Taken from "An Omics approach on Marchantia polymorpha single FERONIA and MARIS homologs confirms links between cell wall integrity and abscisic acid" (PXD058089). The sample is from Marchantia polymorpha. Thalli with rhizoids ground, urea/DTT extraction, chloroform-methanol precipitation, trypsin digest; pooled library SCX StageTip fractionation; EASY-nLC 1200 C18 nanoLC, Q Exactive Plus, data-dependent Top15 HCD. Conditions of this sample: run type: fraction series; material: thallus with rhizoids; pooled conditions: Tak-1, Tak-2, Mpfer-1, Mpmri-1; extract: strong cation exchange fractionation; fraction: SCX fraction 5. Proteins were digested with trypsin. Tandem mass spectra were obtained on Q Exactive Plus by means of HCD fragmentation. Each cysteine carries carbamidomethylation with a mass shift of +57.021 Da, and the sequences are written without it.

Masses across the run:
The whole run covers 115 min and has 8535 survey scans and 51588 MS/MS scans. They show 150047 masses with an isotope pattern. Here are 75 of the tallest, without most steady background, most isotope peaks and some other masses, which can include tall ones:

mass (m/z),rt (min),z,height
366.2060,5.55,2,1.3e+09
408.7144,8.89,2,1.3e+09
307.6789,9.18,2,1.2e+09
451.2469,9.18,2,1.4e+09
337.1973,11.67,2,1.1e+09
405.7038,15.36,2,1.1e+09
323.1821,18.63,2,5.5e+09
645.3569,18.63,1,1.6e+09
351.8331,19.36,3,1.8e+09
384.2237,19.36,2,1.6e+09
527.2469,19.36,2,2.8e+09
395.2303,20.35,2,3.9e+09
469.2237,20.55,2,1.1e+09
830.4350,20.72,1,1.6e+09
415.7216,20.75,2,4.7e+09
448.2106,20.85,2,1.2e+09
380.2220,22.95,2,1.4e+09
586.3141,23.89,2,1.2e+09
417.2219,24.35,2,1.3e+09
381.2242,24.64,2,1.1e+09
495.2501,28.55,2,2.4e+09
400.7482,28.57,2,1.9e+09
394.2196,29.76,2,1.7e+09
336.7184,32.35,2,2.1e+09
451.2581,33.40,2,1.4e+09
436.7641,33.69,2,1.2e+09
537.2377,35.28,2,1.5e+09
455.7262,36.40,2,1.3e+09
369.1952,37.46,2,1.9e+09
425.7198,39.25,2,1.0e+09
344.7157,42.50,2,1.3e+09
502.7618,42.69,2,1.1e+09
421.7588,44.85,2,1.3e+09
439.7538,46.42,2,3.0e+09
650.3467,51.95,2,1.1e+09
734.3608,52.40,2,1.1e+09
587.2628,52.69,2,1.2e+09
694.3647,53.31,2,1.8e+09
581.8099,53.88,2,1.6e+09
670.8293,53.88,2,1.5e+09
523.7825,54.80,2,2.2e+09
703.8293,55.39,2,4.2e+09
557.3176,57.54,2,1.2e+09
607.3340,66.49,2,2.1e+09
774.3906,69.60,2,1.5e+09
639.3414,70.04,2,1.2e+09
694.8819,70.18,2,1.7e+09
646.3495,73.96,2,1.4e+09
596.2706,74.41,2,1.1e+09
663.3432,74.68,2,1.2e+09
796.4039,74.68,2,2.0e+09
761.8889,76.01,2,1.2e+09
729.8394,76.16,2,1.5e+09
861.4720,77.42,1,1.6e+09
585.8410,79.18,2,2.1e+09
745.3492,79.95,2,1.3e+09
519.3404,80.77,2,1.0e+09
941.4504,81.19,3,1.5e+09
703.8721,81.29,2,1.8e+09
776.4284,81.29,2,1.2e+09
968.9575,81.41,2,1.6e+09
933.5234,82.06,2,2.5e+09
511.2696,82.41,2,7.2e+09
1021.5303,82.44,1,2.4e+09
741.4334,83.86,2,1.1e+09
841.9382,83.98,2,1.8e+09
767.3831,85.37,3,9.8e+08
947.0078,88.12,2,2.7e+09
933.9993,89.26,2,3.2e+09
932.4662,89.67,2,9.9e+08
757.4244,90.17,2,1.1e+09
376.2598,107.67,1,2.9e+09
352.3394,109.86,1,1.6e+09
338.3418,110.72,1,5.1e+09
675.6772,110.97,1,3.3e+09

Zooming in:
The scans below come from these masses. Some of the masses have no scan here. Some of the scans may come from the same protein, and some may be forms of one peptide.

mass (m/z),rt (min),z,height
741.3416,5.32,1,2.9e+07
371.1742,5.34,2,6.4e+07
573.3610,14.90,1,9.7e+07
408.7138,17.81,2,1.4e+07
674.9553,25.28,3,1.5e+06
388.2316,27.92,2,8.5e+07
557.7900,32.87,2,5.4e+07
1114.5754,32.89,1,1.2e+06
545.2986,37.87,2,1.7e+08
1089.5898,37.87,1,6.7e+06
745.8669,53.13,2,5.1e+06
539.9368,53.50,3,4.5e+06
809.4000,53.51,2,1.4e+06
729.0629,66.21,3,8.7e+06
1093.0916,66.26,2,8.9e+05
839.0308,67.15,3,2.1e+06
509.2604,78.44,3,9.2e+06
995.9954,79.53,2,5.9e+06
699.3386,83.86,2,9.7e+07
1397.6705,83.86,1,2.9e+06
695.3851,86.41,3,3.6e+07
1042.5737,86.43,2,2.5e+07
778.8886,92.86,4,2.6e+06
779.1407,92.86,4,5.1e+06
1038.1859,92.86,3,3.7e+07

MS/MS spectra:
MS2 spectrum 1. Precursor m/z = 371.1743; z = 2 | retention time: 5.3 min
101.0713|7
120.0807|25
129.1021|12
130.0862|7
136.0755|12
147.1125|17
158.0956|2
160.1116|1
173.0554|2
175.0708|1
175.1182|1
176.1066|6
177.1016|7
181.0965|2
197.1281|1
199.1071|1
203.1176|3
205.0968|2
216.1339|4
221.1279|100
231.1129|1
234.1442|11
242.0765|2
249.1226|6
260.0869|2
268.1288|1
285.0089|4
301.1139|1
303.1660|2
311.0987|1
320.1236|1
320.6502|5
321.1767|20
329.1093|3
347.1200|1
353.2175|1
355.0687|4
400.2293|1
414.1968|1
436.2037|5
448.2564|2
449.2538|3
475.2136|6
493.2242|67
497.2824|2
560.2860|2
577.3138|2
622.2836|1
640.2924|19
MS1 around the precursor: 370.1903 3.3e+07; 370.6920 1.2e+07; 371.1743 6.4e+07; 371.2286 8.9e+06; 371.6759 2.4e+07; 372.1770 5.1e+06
Match: TFGDSSK (0.99)
Source protein: CRAL-TRIO domain-containing protein (AXG93_1838s1060, A0A176WI20)
What each peak is:
y1 147.1125
y2 234.1442
y3 321.1767
y4 436.2037
y5 493.2242
y6 640.2924
y6^2 320.6502
b2 249.1226
y1-H2O 129.1021
y1-NH3 130.0862
y2-H2O 216.1339
y3-H2O 303.1660
y5-H2O 475.2136
y6-H2O 622.2836
b2-H2O 231.1129
a2 221.1279
int(GD) 173.0554
int(SS) 175.0708
int(FG-CO) 177.1016
int(FG) 205.0968
int(GDS-H2O) 242.0765
int(GDS) 260.0869
int(FGD) 320.1236
int(GDSS) 347.1200
Imm-F 120.0807

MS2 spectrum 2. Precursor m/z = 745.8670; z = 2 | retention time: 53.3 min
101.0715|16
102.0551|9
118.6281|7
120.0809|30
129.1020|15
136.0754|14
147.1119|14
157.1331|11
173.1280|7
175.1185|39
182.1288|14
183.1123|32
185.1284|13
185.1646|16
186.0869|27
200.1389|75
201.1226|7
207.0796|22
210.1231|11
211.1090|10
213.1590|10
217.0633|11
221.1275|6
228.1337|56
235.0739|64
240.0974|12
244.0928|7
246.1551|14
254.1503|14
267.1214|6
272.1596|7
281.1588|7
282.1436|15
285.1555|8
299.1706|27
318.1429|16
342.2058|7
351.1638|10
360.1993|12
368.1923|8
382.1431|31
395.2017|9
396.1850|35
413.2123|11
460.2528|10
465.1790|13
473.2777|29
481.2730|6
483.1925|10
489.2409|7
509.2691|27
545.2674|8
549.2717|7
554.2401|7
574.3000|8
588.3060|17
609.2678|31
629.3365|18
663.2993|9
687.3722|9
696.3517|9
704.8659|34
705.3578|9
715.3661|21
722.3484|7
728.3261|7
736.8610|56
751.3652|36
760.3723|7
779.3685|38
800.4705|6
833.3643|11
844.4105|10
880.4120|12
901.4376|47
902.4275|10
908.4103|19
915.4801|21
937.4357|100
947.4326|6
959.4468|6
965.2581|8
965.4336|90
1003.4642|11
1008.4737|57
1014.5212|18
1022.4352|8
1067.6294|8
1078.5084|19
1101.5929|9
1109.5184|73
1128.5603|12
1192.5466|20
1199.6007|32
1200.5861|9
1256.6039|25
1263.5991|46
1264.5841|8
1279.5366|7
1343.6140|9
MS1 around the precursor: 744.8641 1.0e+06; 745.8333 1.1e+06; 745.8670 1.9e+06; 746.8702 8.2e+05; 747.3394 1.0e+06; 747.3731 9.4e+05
Match: QVANLGEGISM[Oxidation]EAR (0.99)
Source protein: Coiled-coil domain-containing protein SCD2 (AXG93_464s1070, A0A176WS73)
What each peak is:
y1 175.1185
y2 246.1551
y5 609.2678
y6 722.3484
y7 779.3685
y8 908.4103
y9 965.4336
y10 1078.5084
y12 1263.5991
b2 228.1337
b3 299.1706
b4 413.2123
y5-CH4SO 545.2674
y7-CH4SO 715.3661
y8-CH4SO 844.4105
y9-CH4SO 901.4376
y10-CH4SO 1014.5212
y11-CH4SO 1128.5603
y12-CH4SO 1199.6007
b2-H2O 210.1231
b2-NH3 211.1090
b3-H2O 281.1588
b3-NH3 282.1436
b4-H2O 395.2017
b4-NH3 396.1850
b5-NH3 509.2691
b8-H2O 751.3652
a1 101.0715
a2 200.1389
p-H2O^2 736.8610
int(GEG) 244.0928
int(VAN) 285.1555
Imm-E 102.0551
Probable second peptide in the scan: M[Oxidation]SFTAGEYDAQVR/2 at m/z 745.83, with b2 235.0739, b3 382.1431, b4 483.1925, y5 588.3060, y7 880.4120, y8 937.4357, y9 1008.4737, y10 1109.5184, y12 1343.6140

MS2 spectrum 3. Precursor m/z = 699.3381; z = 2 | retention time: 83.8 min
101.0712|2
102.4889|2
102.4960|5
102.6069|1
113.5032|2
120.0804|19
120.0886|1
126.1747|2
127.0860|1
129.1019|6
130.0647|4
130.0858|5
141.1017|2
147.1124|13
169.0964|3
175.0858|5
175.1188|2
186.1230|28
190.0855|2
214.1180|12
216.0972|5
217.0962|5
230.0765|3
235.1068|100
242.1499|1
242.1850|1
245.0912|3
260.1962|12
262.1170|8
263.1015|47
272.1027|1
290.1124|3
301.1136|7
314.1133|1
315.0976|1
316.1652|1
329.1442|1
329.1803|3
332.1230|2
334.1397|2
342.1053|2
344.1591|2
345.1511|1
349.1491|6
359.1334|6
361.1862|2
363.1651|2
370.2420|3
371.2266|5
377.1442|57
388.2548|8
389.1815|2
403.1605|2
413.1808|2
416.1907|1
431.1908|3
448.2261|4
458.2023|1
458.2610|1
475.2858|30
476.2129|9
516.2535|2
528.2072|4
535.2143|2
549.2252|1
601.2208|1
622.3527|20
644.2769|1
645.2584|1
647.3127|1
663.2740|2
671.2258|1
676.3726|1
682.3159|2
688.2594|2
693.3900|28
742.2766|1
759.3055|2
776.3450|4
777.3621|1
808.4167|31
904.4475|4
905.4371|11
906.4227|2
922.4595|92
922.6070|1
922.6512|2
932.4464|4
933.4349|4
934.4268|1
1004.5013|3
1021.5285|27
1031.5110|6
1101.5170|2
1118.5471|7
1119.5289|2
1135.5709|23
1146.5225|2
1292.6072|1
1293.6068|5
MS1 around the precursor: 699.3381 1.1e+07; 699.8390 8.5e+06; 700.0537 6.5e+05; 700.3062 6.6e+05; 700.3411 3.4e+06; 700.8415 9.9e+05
Match: DFNVNDAFSQLK (0.99)
Source protein: CRAL-TRIO domain-containing protein (AXG93_1838s1060, A0A176WI20)
What each peak is:
y1 147.1124
y2 260.1962
y3 388.2548
y4 475.2858
y5 622.3527
y6 693.3900
y7 808.4167
y8 922.4595
y9 1021.5285
y10 1135.5709
b2 263.1015
b3 377.1442
b4 476.2129
y1-H2O 129.1019
y1-NH3 130.0858
y2-H2O 242.1850
y3-H2O 370.2420
y3-NH3 371.2266
y4-NH3 458.2610
y8-H2O 904.4475
y8-NH3 905.4371
y9-NH3 1004.5013
y10-NH3 1118.5471
b2-H2O 245.0912
b3-H2O 359.1334
b4-H2O 458.2023
b6-NH3 688.2594
a2 235.1068
a3 349.1491
int(NV-CO) 186.1230
int(NV) 214.1180
int(SQ) 216.0972
int(ND) 230.0765
int(QL) 242.1499
int(FN) 262.1170
int(NDA) 301.1136
int(VND) 329.1442
int(SQL) 329.1803
int(DAF) 334.1397
int(FNV) 361.1862
int(FSQ) 363.1651
Imm-Q 101.0712
Imm-F 120.0804

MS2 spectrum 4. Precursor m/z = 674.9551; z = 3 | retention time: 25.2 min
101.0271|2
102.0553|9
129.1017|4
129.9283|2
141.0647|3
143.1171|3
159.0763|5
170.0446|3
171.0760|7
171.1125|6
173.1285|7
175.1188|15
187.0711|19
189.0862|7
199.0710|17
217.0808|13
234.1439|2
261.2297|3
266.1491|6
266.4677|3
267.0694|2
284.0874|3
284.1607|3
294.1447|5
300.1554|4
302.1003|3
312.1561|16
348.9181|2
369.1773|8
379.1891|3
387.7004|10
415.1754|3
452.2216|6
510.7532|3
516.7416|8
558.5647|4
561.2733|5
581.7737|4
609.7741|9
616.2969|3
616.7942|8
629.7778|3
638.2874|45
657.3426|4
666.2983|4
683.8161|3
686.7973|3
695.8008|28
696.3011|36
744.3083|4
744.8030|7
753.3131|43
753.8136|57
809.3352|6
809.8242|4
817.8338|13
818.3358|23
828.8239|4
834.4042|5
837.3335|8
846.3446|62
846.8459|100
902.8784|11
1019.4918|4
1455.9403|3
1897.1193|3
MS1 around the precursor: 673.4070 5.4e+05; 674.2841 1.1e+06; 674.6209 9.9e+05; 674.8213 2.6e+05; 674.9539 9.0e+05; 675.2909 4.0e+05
Match: no peptide assigned

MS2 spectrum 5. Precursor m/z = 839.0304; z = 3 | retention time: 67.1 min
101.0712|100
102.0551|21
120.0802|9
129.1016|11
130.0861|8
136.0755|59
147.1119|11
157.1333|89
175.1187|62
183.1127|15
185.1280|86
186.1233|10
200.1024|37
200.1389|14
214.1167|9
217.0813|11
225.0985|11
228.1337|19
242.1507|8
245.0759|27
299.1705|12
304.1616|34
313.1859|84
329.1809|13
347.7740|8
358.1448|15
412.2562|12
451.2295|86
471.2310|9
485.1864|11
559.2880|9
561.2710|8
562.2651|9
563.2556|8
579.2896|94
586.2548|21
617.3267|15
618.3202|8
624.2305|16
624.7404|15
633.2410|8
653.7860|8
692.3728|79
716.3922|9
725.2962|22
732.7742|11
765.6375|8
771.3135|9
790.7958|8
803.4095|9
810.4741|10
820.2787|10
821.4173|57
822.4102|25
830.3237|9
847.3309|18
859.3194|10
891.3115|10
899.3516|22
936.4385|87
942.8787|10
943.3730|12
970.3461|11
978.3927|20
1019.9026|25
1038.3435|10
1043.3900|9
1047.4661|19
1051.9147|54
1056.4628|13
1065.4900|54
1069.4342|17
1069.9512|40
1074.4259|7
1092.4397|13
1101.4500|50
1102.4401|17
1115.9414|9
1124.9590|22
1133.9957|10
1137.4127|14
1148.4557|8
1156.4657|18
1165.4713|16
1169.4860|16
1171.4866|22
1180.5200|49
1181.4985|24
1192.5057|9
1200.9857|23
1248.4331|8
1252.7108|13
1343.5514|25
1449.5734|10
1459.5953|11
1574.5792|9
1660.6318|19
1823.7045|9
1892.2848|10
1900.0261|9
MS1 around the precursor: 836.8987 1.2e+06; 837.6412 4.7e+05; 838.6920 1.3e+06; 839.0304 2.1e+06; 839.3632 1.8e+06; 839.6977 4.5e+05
Match: LAQVM[Oxidation]ASHSDDYDEDELQFER selected as M+1 (0.99)
Source protein: Coiled-coil domain-containing protein SCD2 (AXG93_464s1070, A0A176WS73)
What each peak is:
y1 175.1187
y2 304.1616
y3 451.2295
y4 579.2896
y5 692.3728
y6 821.4173
y7 936.4385
y8 1065.4900
y9 1180.5200
y10 1343.5514
y13 1660.6318
y14^2 899.3516
y15^2 942.8787
y16^2 978.3927
y17^2 1051.9147
y18^2 1101.4500
y19^2 1165.4713
y20^2 1200.9857
b2 185.1280
b3 313.1859
b4 412.2562
b5 559.2880
b9^2 471.2310
b10 1056.4628
b11 1171.4866
b11^2 586.2548
b13 1449.5734
b13^2 725.2962
b15^2 847.3309
y4-H2O 561.2710
y4-NH3 562.2651
y6-H2O 803.4095
y8-H2O 1047.4661
y17-NH3^2 1043.3900
y18-H2O^2 1092.4397
y19-H2O^2 1156.4657
y20-NH3^2 1192.5057
a2 157.1333
int(AQ) 200.1024
int(QV-CO) 200.1389
int(DE-CO) 217.0813
int(SH) 225.0985
int(QV) 228.1337
int(LQ) 242.1507
int(DE) 245.0759
int(AQV) 299.1705
Imm-Q 101.0712
Imm-E 102.0551
Imm-F 120.0802
Imm-Y 136.0755
y15^2+i 943.3730

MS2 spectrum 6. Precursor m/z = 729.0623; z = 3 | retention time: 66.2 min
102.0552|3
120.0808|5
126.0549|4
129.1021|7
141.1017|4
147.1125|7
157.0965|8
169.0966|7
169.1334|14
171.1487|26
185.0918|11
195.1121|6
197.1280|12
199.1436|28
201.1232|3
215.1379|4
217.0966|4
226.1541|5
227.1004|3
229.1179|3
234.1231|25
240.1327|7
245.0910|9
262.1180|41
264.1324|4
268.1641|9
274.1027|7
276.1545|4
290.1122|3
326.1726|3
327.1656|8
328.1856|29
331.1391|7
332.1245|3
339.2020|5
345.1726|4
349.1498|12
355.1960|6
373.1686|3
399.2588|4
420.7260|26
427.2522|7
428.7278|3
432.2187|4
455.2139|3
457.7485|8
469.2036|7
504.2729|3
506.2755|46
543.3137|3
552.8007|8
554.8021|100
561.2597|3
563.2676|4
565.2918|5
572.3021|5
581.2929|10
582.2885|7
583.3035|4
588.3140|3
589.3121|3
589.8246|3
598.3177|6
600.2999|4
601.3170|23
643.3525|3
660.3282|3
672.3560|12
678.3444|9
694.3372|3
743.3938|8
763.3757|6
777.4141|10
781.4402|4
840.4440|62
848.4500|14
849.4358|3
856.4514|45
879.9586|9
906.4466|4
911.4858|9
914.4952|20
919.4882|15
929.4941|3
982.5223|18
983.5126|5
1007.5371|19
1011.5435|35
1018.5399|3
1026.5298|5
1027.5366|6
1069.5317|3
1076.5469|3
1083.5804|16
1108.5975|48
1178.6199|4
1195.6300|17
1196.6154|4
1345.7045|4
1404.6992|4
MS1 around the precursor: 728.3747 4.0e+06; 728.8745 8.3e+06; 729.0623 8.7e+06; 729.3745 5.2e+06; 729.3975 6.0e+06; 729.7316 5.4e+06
Match: VVEVPKEPEPVAAPAAPVEEK (0.99)
Source protein: CRAL-TRIO domain-containing protein (AXG93_1838s1060, A0A176WI20)
What each peak is:
y1 147.1125
y2 276.1545
y4 504.2729
y5 601.3170
y6 672.3560
y7 743.3938
y8 840.4440
y8^2 420.7260
y9 911.4858
y10 982.5223
y12 1178.6199
y12^2 589.8246
y17^2 879.9586
y18^2 929.4941
b2 199.1436
b3 328.1856
b4 427.2522
b7 781.4402
b9 1007.5371
b10^2 552.8007
y1-H2O 129.1021
y5-H2O 583.3035
a2 171.1487
a4 399.2588
int(AAP) 240.1327
int(PVA) 268.1641
int(EVP) 326.1726
int(PVAA) 339.2020
int(PKE) 355.1960
int(PVEE) 455.2139
int(PKEPE) 581.2929
int(PKEPEP) 678.3444
Imm-E 102.0552
Probable second peptide in the scan: NFSPPPEINNSIK/2 at m/z 728.88, with b2 262.1180, b3 349.1498, y8 914.4952, y9 1011.5435, y10 1108.5975, y11 1195.6300

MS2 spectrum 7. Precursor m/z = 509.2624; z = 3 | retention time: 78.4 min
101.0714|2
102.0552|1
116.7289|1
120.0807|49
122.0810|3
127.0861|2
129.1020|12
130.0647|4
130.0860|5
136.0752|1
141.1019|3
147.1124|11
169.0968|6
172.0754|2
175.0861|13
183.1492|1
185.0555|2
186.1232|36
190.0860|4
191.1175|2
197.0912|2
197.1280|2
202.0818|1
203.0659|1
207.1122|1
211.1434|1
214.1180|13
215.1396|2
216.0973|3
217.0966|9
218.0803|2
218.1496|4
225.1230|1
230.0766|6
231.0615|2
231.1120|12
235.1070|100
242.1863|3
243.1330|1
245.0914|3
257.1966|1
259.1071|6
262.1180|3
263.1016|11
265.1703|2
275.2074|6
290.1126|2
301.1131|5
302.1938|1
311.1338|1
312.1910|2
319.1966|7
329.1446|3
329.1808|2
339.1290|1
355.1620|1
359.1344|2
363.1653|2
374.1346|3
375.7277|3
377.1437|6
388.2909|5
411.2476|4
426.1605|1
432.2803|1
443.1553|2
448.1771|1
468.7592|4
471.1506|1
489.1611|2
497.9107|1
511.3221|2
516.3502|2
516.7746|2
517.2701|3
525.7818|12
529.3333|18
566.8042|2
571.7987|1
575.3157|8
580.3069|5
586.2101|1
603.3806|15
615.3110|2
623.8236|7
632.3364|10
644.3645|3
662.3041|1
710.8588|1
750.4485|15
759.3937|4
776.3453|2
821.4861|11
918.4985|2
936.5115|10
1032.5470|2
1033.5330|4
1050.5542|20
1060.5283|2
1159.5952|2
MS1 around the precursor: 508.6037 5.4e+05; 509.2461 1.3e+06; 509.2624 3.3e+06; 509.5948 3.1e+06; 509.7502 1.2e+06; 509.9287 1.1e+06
Compared with scan 3, this peptide measures about 128.10 Da heavier. Shared peaks include scan 3's b2, b3 and y1. Shifted by that mass: scan 3's y2 to 388.2909 (y3 here), y3 to 516.3502 (y4 here), y4 to 603.3806 (y5 here), y5 to 750.4485 (y6 here), y6 to 821.4861 (y7 here).
Match: DFNVNDAFSQLKK (0.99)
Source protein: CRAL-TRIO domain-containing protein (AXG93_1838s1060, A0A176WI20)
What each peak is:
y1 147.1124
y2 275.2074
y3 388.2909
y4 516.3502
y5 603.3806
y5^2 302.1938
y6 750.4485
y6^2 375.7277
y7 821.4861
y7^2 411.2476
y8 936.5115
y8^2 468.7592
y9 1050.5542
y9^2 525.7818
y10^2 575.3157
y11^2 632.3364
b2 263.1016
b3 377.1437
y1-H2O 129.1020
y1-NH3 130.0860
y2-H2O 257.1966
y8-H2O 918.4985
y9-H2O 1032.5470
y9-NH3 1033.5330
y9-H2O^2 516.7746
y9-NH3^2 517.2701
y10-NH3^2 566.8042
y11-NH3^2 623.8236
b2-H2O 245.0914
b3-H2O 359.1344
a2 235.1070
int(NV-CO) 186.1232
int(ND-CO) 202.0818
int(NV) 214.1180
int(SQ) 216.0973
int(ND) 230.0766
int(LK) 242.1863
int(FN) 262.1180
int(NDA) 301.1131
int(VND) 329.1446
int(SQL) 329.1808
int(FSQ) 363.1653
Imm-Q 101.0714
Imm-F 120.0807

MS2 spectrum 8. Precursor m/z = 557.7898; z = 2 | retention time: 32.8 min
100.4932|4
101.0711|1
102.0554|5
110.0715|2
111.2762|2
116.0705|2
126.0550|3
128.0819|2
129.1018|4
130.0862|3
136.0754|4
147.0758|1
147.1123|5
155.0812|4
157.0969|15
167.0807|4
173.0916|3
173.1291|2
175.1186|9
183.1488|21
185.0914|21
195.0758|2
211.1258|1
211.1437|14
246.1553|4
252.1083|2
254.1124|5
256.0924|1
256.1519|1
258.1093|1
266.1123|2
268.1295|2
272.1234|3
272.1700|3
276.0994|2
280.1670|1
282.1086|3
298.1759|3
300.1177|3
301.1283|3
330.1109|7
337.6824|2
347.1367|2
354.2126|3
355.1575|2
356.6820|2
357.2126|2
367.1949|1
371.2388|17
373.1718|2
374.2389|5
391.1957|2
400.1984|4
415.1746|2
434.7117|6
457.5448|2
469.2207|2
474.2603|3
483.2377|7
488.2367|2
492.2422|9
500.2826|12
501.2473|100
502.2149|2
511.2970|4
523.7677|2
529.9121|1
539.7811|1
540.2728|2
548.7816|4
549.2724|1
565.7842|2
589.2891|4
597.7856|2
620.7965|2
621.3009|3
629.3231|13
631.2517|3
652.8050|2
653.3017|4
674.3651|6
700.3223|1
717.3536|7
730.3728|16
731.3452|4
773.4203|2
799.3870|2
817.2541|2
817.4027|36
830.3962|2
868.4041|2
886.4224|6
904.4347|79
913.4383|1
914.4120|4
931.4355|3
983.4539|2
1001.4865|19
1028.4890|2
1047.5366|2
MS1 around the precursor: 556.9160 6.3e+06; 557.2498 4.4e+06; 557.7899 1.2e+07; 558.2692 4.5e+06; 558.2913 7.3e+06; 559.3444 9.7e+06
Match: LPSSTEEPVR (0.99)
Source protein: CRAL-TRIO domain-containing protein (AXG93_1838s1060, A0A176WI20)
What each peak is:
y1 175.1186
y3 371.2388
y4 500.2826
y5 629.3231
y6 730.3728
y7 817.4027
y8 904.4347
y9 1001.4865
y9^2 501.2473
b2 211.1437
b3 298.1759
y3-NH3 354.2126
y6-H2O^2 356.6820
y7-H2O 799.3870
y7-H2O^2 400.1984
y8-H2O 886.4224
y9-H2O^2 492.2422
b3-H2O 280.1670
b4-H2O 367.1949
a2 183.1488
p-H2O^2 548.7816
p-NH3^2 549.2724
int(PS-CO) 157.0969
int(PS-H2O) 167.0807
int(PS) 185.0914
int(PSS-H2O) 254.1124
int(PSS) 272.1234
int(PSST) 373.1718
int(PSSTE) 502.2149
int(PSSTEE) 631.2517
Imm-E 102.0554

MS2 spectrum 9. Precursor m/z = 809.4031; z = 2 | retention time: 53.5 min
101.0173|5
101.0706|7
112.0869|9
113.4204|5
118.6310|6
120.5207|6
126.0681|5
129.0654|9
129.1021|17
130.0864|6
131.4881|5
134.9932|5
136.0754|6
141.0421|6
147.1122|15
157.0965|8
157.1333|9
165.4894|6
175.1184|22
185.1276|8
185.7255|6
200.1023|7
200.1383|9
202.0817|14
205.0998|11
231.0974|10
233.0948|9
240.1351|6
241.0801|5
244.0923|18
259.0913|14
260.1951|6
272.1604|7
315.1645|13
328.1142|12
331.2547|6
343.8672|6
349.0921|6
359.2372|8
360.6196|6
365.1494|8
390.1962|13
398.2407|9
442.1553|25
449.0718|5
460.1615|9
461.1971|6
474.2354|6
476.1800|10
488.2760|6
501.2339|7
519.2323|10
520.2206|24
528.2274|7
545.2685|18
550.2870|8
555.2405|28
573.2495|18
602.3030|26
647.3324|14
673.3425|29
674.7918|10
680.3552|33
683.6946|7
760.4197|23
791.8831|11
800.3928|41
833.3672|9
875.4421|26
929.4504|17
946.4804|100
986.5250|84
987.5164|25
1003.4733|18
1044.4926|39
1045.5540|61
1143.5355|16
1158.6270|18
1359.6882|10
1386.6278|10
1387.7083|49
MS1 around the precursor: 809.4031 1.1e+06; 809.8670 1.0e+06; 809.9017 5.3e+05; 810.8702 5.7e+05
Match: EESNLVADLKENEK (0.99)
Source protein: CRAL-TRIO domain-containing protein (AXG93_1838s1060, A0A176WI20)
What each peak is:
y1 147.1122
y3 390.1962
y4 519.2323
y5 647.3324
y6 760.4197
y7 875.4421
y8 946.4804
y9 1045.5540
y10 1158.6270
y12 1359.6882
y12^2 680.3552
b2 259.0913
b4 460.1615
b5 573.2495
b10^2 550.2870
y1-H2O 129.1021
y1-NH3 130.0864
y4-H2O 501.2339
y8-NH3 929.4504
b2-H2O 241.0801
b3-H2O 328.1142
b4-H2O 442.1553
b5-H2O 555.2405
a2 231.0974
p-H2O^2 800.3928
int(SN) 202.0817
int(EN) 244.0923
int(SNL) 315.1645
int(NLVA) 398.2407
Probable second peptide in the scan: TMDQVDQQAGPSWR/2 at m/z 809.87, with y1 175.1184, b2 233.0948, b4 476.1800, y5 602.3030, y6 673.3425, y12 1386.6278

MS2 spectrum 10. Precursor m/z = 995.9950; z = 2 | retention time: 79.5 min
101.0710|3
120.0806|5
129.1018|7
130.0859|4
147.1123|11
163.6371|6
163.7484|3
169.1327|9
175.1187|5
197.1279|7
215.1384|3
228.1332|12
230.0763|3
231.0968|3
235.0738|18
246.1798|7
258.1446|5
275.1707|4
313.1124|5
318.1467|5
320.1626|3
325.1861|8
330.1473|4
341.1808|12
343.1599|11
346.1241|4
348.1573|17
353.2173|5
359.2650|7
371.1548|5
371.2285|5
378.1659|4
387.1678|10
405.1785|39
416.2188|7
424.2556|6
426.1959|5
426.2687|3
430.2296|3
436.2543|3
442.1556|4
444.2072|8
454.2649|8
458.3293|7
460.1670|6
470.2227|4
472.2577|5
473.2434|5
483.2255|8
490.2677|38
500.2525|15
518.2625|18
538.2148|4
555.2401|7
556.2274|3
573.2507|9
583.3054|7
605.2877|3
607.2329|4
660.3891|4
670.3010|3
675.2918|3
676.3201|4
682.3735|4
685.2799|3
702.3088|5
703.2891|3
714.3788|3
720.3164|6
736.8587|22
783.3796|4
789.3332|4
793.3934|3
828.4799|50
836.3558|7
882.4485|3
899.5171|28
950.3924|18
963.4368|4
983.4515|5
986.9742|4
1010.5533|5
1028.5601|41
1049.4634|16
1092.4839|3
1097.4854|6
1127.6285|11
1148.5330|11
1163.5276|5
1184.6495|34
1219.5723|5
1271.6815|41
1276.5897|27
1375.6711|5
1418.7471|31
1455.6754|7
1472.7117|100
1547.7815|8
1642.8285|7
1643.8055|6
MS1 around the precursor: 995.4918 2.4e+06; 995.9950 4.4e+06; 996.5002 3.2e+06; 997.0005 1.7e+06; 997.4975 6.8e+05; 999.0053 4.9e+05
Match: LNDTEFSGVEAPASDVIVK (0.90)
Source protein: CRAL-TRIO domain-containing protein (AXG93_1838s1060, A0A176WI20)
What each peak is:
y1 147.1123
y2 246.1798
y3 359.2650
y4 458.3293
y6 660.3891
y8 828.4799
y9 899.5171
y10 1028.5601
y11 1127.6285
y12 1184.6495
y13 1271.6815
y14 1418.7471
y15 1547.7815
b2 228.1332
b3 343.1599
b4 444.2072
b5 573.2507
b6 720.3164
b9 963.4368
b10 1092.4839
b11 1163.5276
y1-H2O 129.1018
y1-NH3 130.0859
y10-H2O 1010.5533
b4-H2O 426.1959
b5-H2O 555.2401
b5-NH3 556.2274
b6-H2O 702.3088
b6-NH3 703.2891
b7-H2O 789.3332
int(DTE) 346.1241
int(PASD) 371.1548
int(TEF) 378.1659
int(NDTE) 460.1670
int(PASDV) 470.2227
int(PASDVI) 583.3054
Imm-F 120.0806

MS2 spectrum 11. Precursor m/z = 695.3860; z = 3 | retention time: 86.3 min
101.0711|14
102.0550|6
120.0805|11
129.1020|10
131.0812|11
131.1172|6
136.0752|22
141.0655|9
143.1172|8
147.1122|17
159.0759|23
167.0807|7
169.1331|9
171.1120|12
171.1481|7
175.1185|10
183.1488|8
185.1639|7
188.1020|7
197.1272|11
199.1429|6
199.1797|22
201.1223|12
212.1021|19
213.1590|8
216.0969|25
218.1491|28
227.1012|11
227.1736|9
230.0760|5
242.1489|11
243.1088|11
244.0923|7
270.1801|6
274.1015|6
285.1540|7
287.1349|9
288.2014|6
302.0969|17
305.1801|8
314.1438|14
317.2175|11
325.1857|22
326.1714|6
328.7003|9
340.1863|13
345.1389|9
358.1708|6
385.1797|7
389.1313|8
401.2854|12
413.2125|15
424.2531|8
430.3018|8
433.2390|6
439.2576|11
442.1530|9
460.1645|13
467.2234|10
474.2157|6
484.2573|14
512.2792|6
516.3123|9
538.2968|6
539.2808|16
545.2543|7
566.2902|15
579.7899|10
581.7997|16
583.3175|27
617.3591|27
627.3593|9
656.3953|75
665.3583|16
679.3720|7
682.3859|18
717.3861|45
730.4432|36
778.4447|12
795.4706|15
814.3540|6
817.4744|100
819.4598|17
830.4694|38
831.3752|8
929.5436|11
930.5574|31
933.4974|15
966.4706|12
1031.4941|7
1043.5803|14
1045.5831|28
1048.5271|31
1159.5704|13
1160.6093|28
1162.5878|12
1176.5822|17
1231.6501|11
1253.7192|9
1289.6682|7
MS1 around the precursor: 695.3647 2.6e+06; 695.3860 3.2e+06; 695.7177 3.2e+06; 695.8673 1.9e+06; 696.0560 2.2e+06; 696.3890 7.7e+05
Match: VANQAVVLLQDNYPELVAK (0.99)
Source protein: CRAL-TRIO domain-containing protein (AXG93_1838s1060, A0A176WI20)
What each peak is:
y1 147.1122
y2 218.1491
y3 317.2175
y4 430.3018
y6 656.3953
y6^2 328.7003
y7 819.4598
y8 933.4974
y9 1048.5271
y10 1176.5822
y11 1289.6682
b2 171.1120
b3 285.1540
b4 413.2125
b6 583.3175
b7 682.3859
b8 795.4706
y1-H2O 129.1020
y2-NH3 201.1223
y9-NH3 1031.4941
y10-H2O^2 579.7899
b5-NH3 467.2234
b6-NH3 566.2902
b7-NH3 665.3583
b8-NH3 778.4447
a2 143.1172
int(AVV) 270.1801
int(ANQ) 314.1438
int(PEL) 340.1863
int(ANQA) 385.1797
Imm-Q 101.0711
Imm-E 102.0550
Imm-Y 136.0752
Probable second peptide in the scan: ASADDLSLTDILR/2 at m/z 695.36, with b2 159.0759, y1 175.1185, y2 288.2014, b4 345.1389, y3 401.2854, b5 460.1645, y4 516.3123, y5 617.3591, y6 730.4432, y7 817.4744, y8 930.5574, y9 1045.5831, y10 1160.6093, y11 1231.6501

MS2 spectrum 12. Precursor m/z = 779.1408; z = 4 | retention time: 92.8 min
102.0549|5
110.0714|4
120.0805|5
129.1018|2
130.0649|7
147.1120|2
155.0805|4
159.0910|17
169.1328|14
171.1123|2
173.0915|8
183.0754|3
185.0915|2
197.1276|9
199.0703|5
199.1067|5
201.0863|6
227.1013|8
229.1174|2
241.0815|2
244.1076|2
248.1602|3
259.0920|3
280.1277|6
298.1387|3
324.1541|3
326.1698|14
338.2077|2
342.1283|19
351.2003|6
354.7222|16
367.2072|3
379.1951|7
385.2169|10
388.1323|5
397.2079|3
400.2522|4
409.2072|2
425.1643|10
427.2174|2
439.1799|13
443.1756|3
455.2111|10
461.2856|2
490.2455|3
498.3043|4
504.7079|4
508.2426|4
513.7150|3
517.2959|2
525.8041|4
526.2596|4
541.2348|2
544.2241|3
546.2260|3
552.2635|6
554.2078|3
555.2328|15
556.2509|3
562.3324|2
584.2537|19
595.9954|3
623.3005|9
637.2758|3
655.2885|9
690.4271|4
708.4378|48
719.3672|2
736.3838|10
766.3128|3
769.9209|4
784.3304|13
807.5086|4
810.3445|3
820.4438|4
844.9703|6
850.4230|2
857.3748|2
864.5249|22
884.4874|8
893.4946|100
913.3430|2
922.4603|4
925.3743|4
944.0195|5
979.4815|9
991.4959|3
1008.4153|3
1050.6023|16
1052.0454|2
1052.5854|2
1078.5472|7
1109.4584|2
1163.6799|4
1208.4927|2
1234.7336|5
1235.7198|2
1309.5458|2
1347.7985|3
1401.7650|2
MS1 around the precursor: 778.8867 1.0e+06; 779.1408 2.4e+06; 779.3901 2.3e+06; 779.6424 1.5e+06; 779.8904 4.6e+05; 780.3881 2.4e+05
Match: EAPVEEEPEDTTPPEDIALWGVPLLHTK selected as M+1 (0.99)
Source protein: CRAL-TRIO domain-containing protein (AXG93_1838s1060, A0A176WI20)
What each peak is:
y1 147.1120
y2 248.1602
y3 385.2169
y4 498.3043
y6 708.4378
y6^2 354.7222
y7 807.5086
y8 864.5249
y9 1050.6023
y9^2 525.8041
y10 1163.6799
y11 1234.7336
y12 1347.7985
y15^2 844.9703
y16^2 893.4946
y16^3 595.9954
y17^2 944.0195
y19^2 1052.0454
b2 201.0863
b3 298.1387
b4 397.2079
b6 655.2885
b7 784.3304
y1-H2O 129.1018
y3-H2O 367.2072
y6-H2O 690.4271
y9-NH3^2 517.2959
y16-H2O^2 884.4874
b2-H2O 183.0754
b3-H2O 280.1277
b4-H2O 379.1951
b5-H2O 508.2426
b6-H2O 637.2758
b7-H2O 766.3128
b11-H2O 1208.4927
b12-H2O 1309.5458
a1 102.0549
a2 173.0915
int(PV-CO) 169.1328
int(TP-CO) 171.1123
int(PV) 197.1276
int(TP) 199.1067
int(EP) 227.1013
int(VE) 229.1174
int(EE-H2O) 241.0815
int(WG) 244.1076
int(EE) 259.0920
int(PPE) 324.1541
int(PVE) 326.1698
int(PED) 342.1283
int(EEE) 388.1323
int(PPED) 439.1799
int(PEDT) 443.1756
int(PVEE) 455.2111
int(PLLH) 461.2856
int(PEDTT) 544.2241
int(PPEDI) 552.2635
int(PLLHT) 562.3324
int(PVEEE) 584.2537
int(PPEDIA) 623.3005
Imm-H 110.0714
Imm-W 159.0910

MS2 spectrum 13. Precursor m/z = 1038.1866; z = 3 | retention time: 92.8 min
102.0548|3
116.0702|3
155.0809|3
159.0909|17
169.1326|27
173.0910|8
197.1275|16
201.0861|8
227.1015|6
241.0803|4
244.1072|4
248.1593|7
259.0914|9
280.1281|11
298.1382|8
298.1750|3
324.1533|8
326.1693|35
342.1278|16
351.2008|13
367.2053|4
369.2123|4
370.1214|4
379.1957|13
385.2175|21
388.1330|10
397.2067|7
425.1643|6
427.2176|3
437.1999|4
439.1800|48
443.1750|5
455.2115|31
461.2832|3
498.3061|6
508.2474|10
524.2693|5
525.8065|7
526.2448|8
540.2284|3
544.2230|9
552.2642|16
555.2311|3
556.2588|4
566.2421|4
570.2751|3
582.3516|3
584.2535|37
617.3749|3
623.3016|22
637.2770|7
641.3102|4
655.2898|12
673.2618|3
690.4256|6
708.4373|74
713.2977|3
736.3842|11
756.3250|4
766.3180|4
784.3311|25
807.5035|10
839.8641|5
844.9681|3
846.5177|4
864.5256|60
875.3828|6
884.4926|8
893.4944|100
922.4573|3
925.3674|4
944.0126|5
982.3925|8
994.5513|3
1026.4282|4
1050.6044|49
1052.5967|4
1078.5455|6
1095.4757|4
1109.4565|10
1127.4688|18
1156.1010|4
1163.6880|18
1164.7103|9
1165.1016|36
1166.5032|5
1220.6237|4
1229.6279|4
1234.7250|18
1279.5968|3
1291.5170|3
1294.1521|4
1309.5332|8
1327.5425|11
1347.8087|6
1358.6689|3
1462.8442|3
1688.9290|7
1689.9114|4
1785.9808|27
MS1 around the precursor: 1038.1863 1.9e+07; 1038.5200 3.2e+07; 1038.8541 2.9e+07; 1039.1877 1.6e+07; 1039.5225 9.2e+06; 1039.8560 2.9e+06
Match: EAPVEEEPEDTTPPEDIALWGVPLLHTK (0.99)
Source protein: CRAL-TRIO domain-containing protein (AXG93_1838s1060, A0A176WI20)
What each peak is:
y2 248.1593
y3 385.2175
y4 498.3061
y6 708.4373
y7 807.5035
y8 864.5256
y9 1050.6044
y9^2 525.8065
y10 1163.6880
y10^2 582.3516
y11 1234.7250
y12 1347.8087
y13 1462.8442
y15 1688.9290
y15^2 844.9681
y16 1785.9808
y16^2 893.4944
y17^2 944.0126
y21^2 1165.1016
y22^2 1229.6279
y23^2 1294.1521
y24^2 1358.6689
b2 201.0861
b3 298.1382
b4 397.2067
b5 526.2448
b6 655.2898
b7 784.3311
b12 1327.5425
y2-NH3^2 116.0702
y3-H2O 367.2053
y6-H2O 690.4256
y8-H2O 846.5177
y16-H2O^2 884.4926
y21-H2O^2 1156.1010
y22-H2O^2 1220.6237
b3-H2O 280.1281
b4-H2O 379.1957
b6-H2O 637.2770
b7-H2O 766.3180
b12-H2O 1309.5332
a1 102.0548
a2 173.0910
a4 369.2123
int(PV-CO) 169.1326
int(PV) 197.1275
int(EP) 227.1015
int(EE-H2O) 241.0803
int(WG) 244.1072
int(EE) 259.0914
int(PPE) 324.1533
int(PVE) 326.1693
int(PED) 342.1278
int(EEE-H2O) 370.1214
int(EEE) 388.1330
int(PPED) 439.1800
int(PEDT) 443.1750
int(PVEE) 455.2115
int(PLLH) 461.2832
int(PEDTT) 544.2230
int(PPEDI) 552.2642
int(PVEEE) 584.2535
int(PPEDIA) 623.3016
Imm-W 159.0909

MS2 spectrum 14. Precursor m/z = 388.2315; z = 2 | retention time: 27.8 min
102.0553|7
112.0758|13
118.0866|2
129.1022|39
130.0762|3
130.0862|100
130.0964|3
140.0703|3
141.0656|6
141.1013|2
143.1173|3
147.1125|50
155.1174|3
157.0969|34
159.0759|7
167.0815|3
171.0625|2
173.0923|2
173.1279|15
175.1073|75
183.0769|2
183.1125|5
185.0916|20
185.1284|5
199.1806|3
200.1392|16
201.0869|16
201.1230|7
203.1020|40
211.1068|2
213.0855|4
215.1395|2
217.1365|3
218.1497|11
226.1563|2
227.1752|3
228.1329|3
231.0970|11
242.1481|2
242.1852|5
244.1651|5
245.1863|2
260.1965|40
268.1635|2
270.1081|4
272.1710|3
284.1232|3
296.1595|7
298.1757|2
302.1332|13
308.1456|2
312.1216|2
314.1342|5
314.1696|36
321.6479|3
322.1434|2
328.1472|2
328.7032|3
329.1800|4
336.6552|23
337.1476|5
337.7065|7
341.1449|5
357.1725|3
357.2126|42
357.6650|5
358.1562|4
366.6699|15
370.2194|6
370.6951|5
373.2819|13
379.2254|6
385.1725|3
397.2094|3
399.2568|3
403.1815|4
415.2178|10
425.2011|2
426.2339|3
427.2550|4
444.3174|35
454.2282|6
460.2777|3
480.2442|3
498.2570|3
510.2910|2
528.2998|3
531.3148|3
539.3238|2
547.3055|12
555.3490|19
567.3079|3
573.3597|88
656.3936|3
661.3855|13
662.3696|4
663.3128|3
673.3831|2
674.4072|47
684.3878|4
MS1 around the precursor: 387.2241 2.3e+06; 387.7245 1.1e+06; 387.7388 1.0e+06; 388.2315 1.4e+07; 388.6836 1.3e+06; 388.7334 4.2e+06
Match: TTEALLK (0.99)
Source protein: CRAL-TRIO domain-containing protein (AXG93_1838s1060, A0A176WI20)
What each peak is:
y1 147.1125
y2 260.1965
y3 373.2819
y4 444.3174
y5 573.3597
y6 674.4072
y6^2 337.7065
b2 203.1020
b4 403.1815
y1-H2O 129.1022
y1-NH3 130.0862
y2-H2O 242.1852
y5-H2O 555.3490
y6-H2O 656.3936
y6-H2O^2 328.7032
b2-H2O 185.0916
b3-H2O 314.1342
b4-H2O 385.1725
b5-H2O 498.2570
a2 175.1073
p-H2O^2 379.2254
int(EA-CO) 173.0923
int(EA-H2O) 183.0769
int(AL) 185.1284
int(LL-CO) 199.1806
int(EA) 201.0869
int(TE-H2O) 213.0855
int(LL) 227.1752
int(TE) 231.0970
int(TEA-H2O) 284.1232
int(EAL-H2O) 296.1595
int(TEA) 302.1332
int(EAL) 314.1696
int(TEAL) 415.2178
int(EALL) 427.2550
Imm-E 102.0553

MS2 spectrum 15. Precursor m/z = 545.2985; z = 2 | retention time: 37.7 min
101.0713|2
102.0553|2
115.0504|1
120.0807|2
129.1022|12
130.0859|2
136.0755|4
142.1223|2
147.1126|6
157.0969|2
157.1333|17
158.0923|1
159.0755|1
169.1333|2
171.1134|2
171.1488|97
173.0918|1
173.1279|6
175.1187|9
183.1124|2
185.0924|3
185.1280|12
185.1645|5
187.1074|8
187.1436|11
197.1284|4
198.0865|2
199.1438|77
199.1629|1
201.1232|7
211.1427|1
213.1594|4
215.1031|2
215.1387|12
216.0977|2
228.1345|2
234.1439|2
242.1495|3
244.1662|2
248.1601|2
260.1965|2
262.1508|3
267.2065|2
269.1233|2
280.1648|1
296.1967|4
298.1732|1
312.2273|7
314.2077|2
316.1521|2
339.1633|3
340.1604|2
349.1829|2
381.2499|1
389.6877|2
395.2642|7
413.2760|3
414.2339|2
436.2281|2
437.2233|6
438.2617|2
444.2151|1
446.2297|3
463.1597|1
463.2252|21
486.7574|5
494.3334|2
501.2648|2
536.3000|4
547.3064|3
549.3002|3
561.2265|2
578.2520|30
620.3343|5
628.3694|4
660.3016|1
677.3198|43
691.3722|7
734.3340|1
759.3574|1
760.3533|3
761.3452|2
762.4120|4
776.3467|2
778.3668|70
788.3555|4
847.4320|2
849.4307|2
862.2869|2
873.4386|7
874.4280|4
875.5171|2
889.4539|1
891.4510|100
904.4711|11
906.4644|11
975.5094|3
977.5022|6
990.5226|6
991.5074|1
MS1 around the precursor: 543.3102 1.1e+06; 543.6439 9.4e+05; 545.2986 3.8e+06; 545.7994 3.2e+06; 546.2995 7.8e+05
Match: VVLTVDNSSR (0.99)
Source protein: CRAL-TRIO domain-containing protein (AXG93_1838s1060, A0A176WI20)
What each peak is:
y1 175.1187
y2 262.1508
y3 349.1829
y4 463.2252
y5 578.2520
y6 677.3198
y6^2 339.1633
y7 778.3668
y7^2 389.6877
y8 891.4510
y8^2 446.2297
y9 990.5226
b2 199.1438
b3 312.2273
b4 413.2760
y1-NH3 158.0923
y5-NH3 561.2265
y7-H2O 760.3533
y7-NH3 761.3452
y8-H2O 873.4386
y8-NH3 874.4280
y8-H2O^2 437.2233
y9-H2O^2 486.7574
b4-H2O 395.2642
b5-H2O 494.3334
a2 171.1488
int(TV-CO) 173.1279
int(TV-H2O) 183.1124
int(VL-CO) 185.1645
int(VD-CO) 187.1074
int(LT-CO) 187.1436
int(LT-H2O) 197.1284
int(TV) 201.1232
int(VL) 213.1594
int(VD) 215.1031
int(LT) 215.1387
int(VLT-H2O) 296.1967
int(VLT) 314.2077
int(TVD) 316.1521
Probable second peptide in the scan: IAGSAAATATTR/2 at m/z 545.80, with b2 185.1280, b3 242.1495, y5 549.3002, y6 620.3343, y7 691.3722, y8 762.4120, y10 906.4644, y11 977.5022

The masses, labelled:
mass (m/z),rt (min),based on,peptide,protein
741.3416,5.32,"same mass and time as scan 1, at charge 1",TFGDSSK,CRAL-TRIO domain-containing protein (A0A176WI20)
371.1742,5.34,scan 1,TFGDSSK,CRAL-TRIO domain-containing protein (A0A176WI20)
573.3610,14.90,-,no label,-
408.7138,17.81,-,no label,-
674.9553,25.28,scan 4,no label,-
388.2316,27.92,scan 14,TTEALLK,CRAL-TRIO domain-containing protein (A0A176WI20)
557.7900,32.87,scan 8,LPSSTEEPVR,CRAL-TRIO domain-containing protein (A0A176WI20)
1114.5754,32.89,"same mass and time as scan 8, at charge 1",LPSSTEEPVR,CRAL-TRIO domain-containing protein (A0A176WI20)
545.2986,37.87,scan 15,VVLTVDNSSR,CRAL-TRIO domain-containing protein (A0A176WI20)
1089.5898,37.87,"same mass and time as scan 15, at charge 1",VVLTVDNSSR,CRAL-TRIO domain-containing protein (A0A176WI20)
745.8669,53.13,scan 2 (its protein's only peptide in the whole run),QVANLGEGISM[Oxidation]EAR,Coiled-coil domain-containing protein SCD2 (A0A176WS73) (rests on one peptide)
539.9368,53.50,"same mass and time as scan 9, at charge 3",EESNLVADLKENEK,CRAL-TRIO domain-containing protein (A0A176WI20)
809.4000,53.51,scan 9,EESNLVADLKENEK,CRAL-TRIO domain-containing protein (A0A176WI20)
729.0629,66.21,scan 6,VVEVPKEPEPVAAPAAPVEEK,CRAL-TRIO domain-containing protein (A0A176WI20)
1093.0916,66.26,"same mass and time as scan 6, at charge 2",VVEVPKEPEPVAAPAAPVEEK,CRAL-TRIO domain-containing protein (A0A176WI20)
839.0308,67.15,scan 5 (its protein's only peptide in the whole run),LAQVM[Oxidation]ASHSDDYDEDELQFER selected as M+1,Coiled-coil domain-containing protein SCD2 (A0A176WS73) (rests on one peptide)
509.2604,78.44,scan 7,DFNVNDAFSQLKK,CRAL-TRIO domain-containing protein (A0A176WI20)
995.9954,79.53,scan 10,LNDTEFSGVEAPASDVIVK,CRAL-TRIO domain-containing protein (A0A176WI20)
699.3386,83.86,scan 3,DFNVNDAFSQLK,CRAL-TRIO domain-containing protein (A0A176WI20)
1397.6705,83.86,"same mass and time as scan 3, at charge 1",DFNVNDAFSQLK,CRAL-TRIO domain-containing protein (A0A176WI20)
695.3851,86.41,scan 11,VANQAVVLLQDNYPELVAK,CRAL-TRIO domain-containing protein (A0A176WI20)
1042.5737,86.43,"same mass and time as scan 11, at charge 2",VANQAVVLLQDNYPELVAK,CRAL-TRIO domain-containing protein (A0A176WI20)
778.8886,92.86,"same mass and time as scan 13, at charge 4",EAPVEEEPEDTTPPEDIALWGVPLLHTK,CRAL-TRIO domain-containing protein (A0A176WI20)
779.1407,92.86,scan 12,EAPVEEEPEDTTPPEDIALWGVPLLHTK selected as M+1,CRAL-TRIO domain-containing protein (A0A176WI20)
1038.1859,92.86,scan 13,EAPVEEEPEDTTPPEDIALWGVPLLHTK,CRAL-TRIO domain-containing protein (A0A176WI20)

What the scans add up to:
- Scans 1, 3, 6, 7, 8, 9, 10, 11, 12, 13, 14 and 15: 11 peptides of CRAL-TRIO domain-containing protein (AXG93_1838s1060, A0A176WI20). These scans cover residues 86-99, 124-144, 300-327, 344-356, 410-416, 465-483, 520-526, 543-561, 614-623 and 634-643 of its 666 residues.
- Scans 2 and 5: 2 peptides of Coiled-coil domain-containing protein SCD2 (AXG93_464s1070, A0A176WS73). These scans cover residues 58-78 and 244-257 of its 571 residues.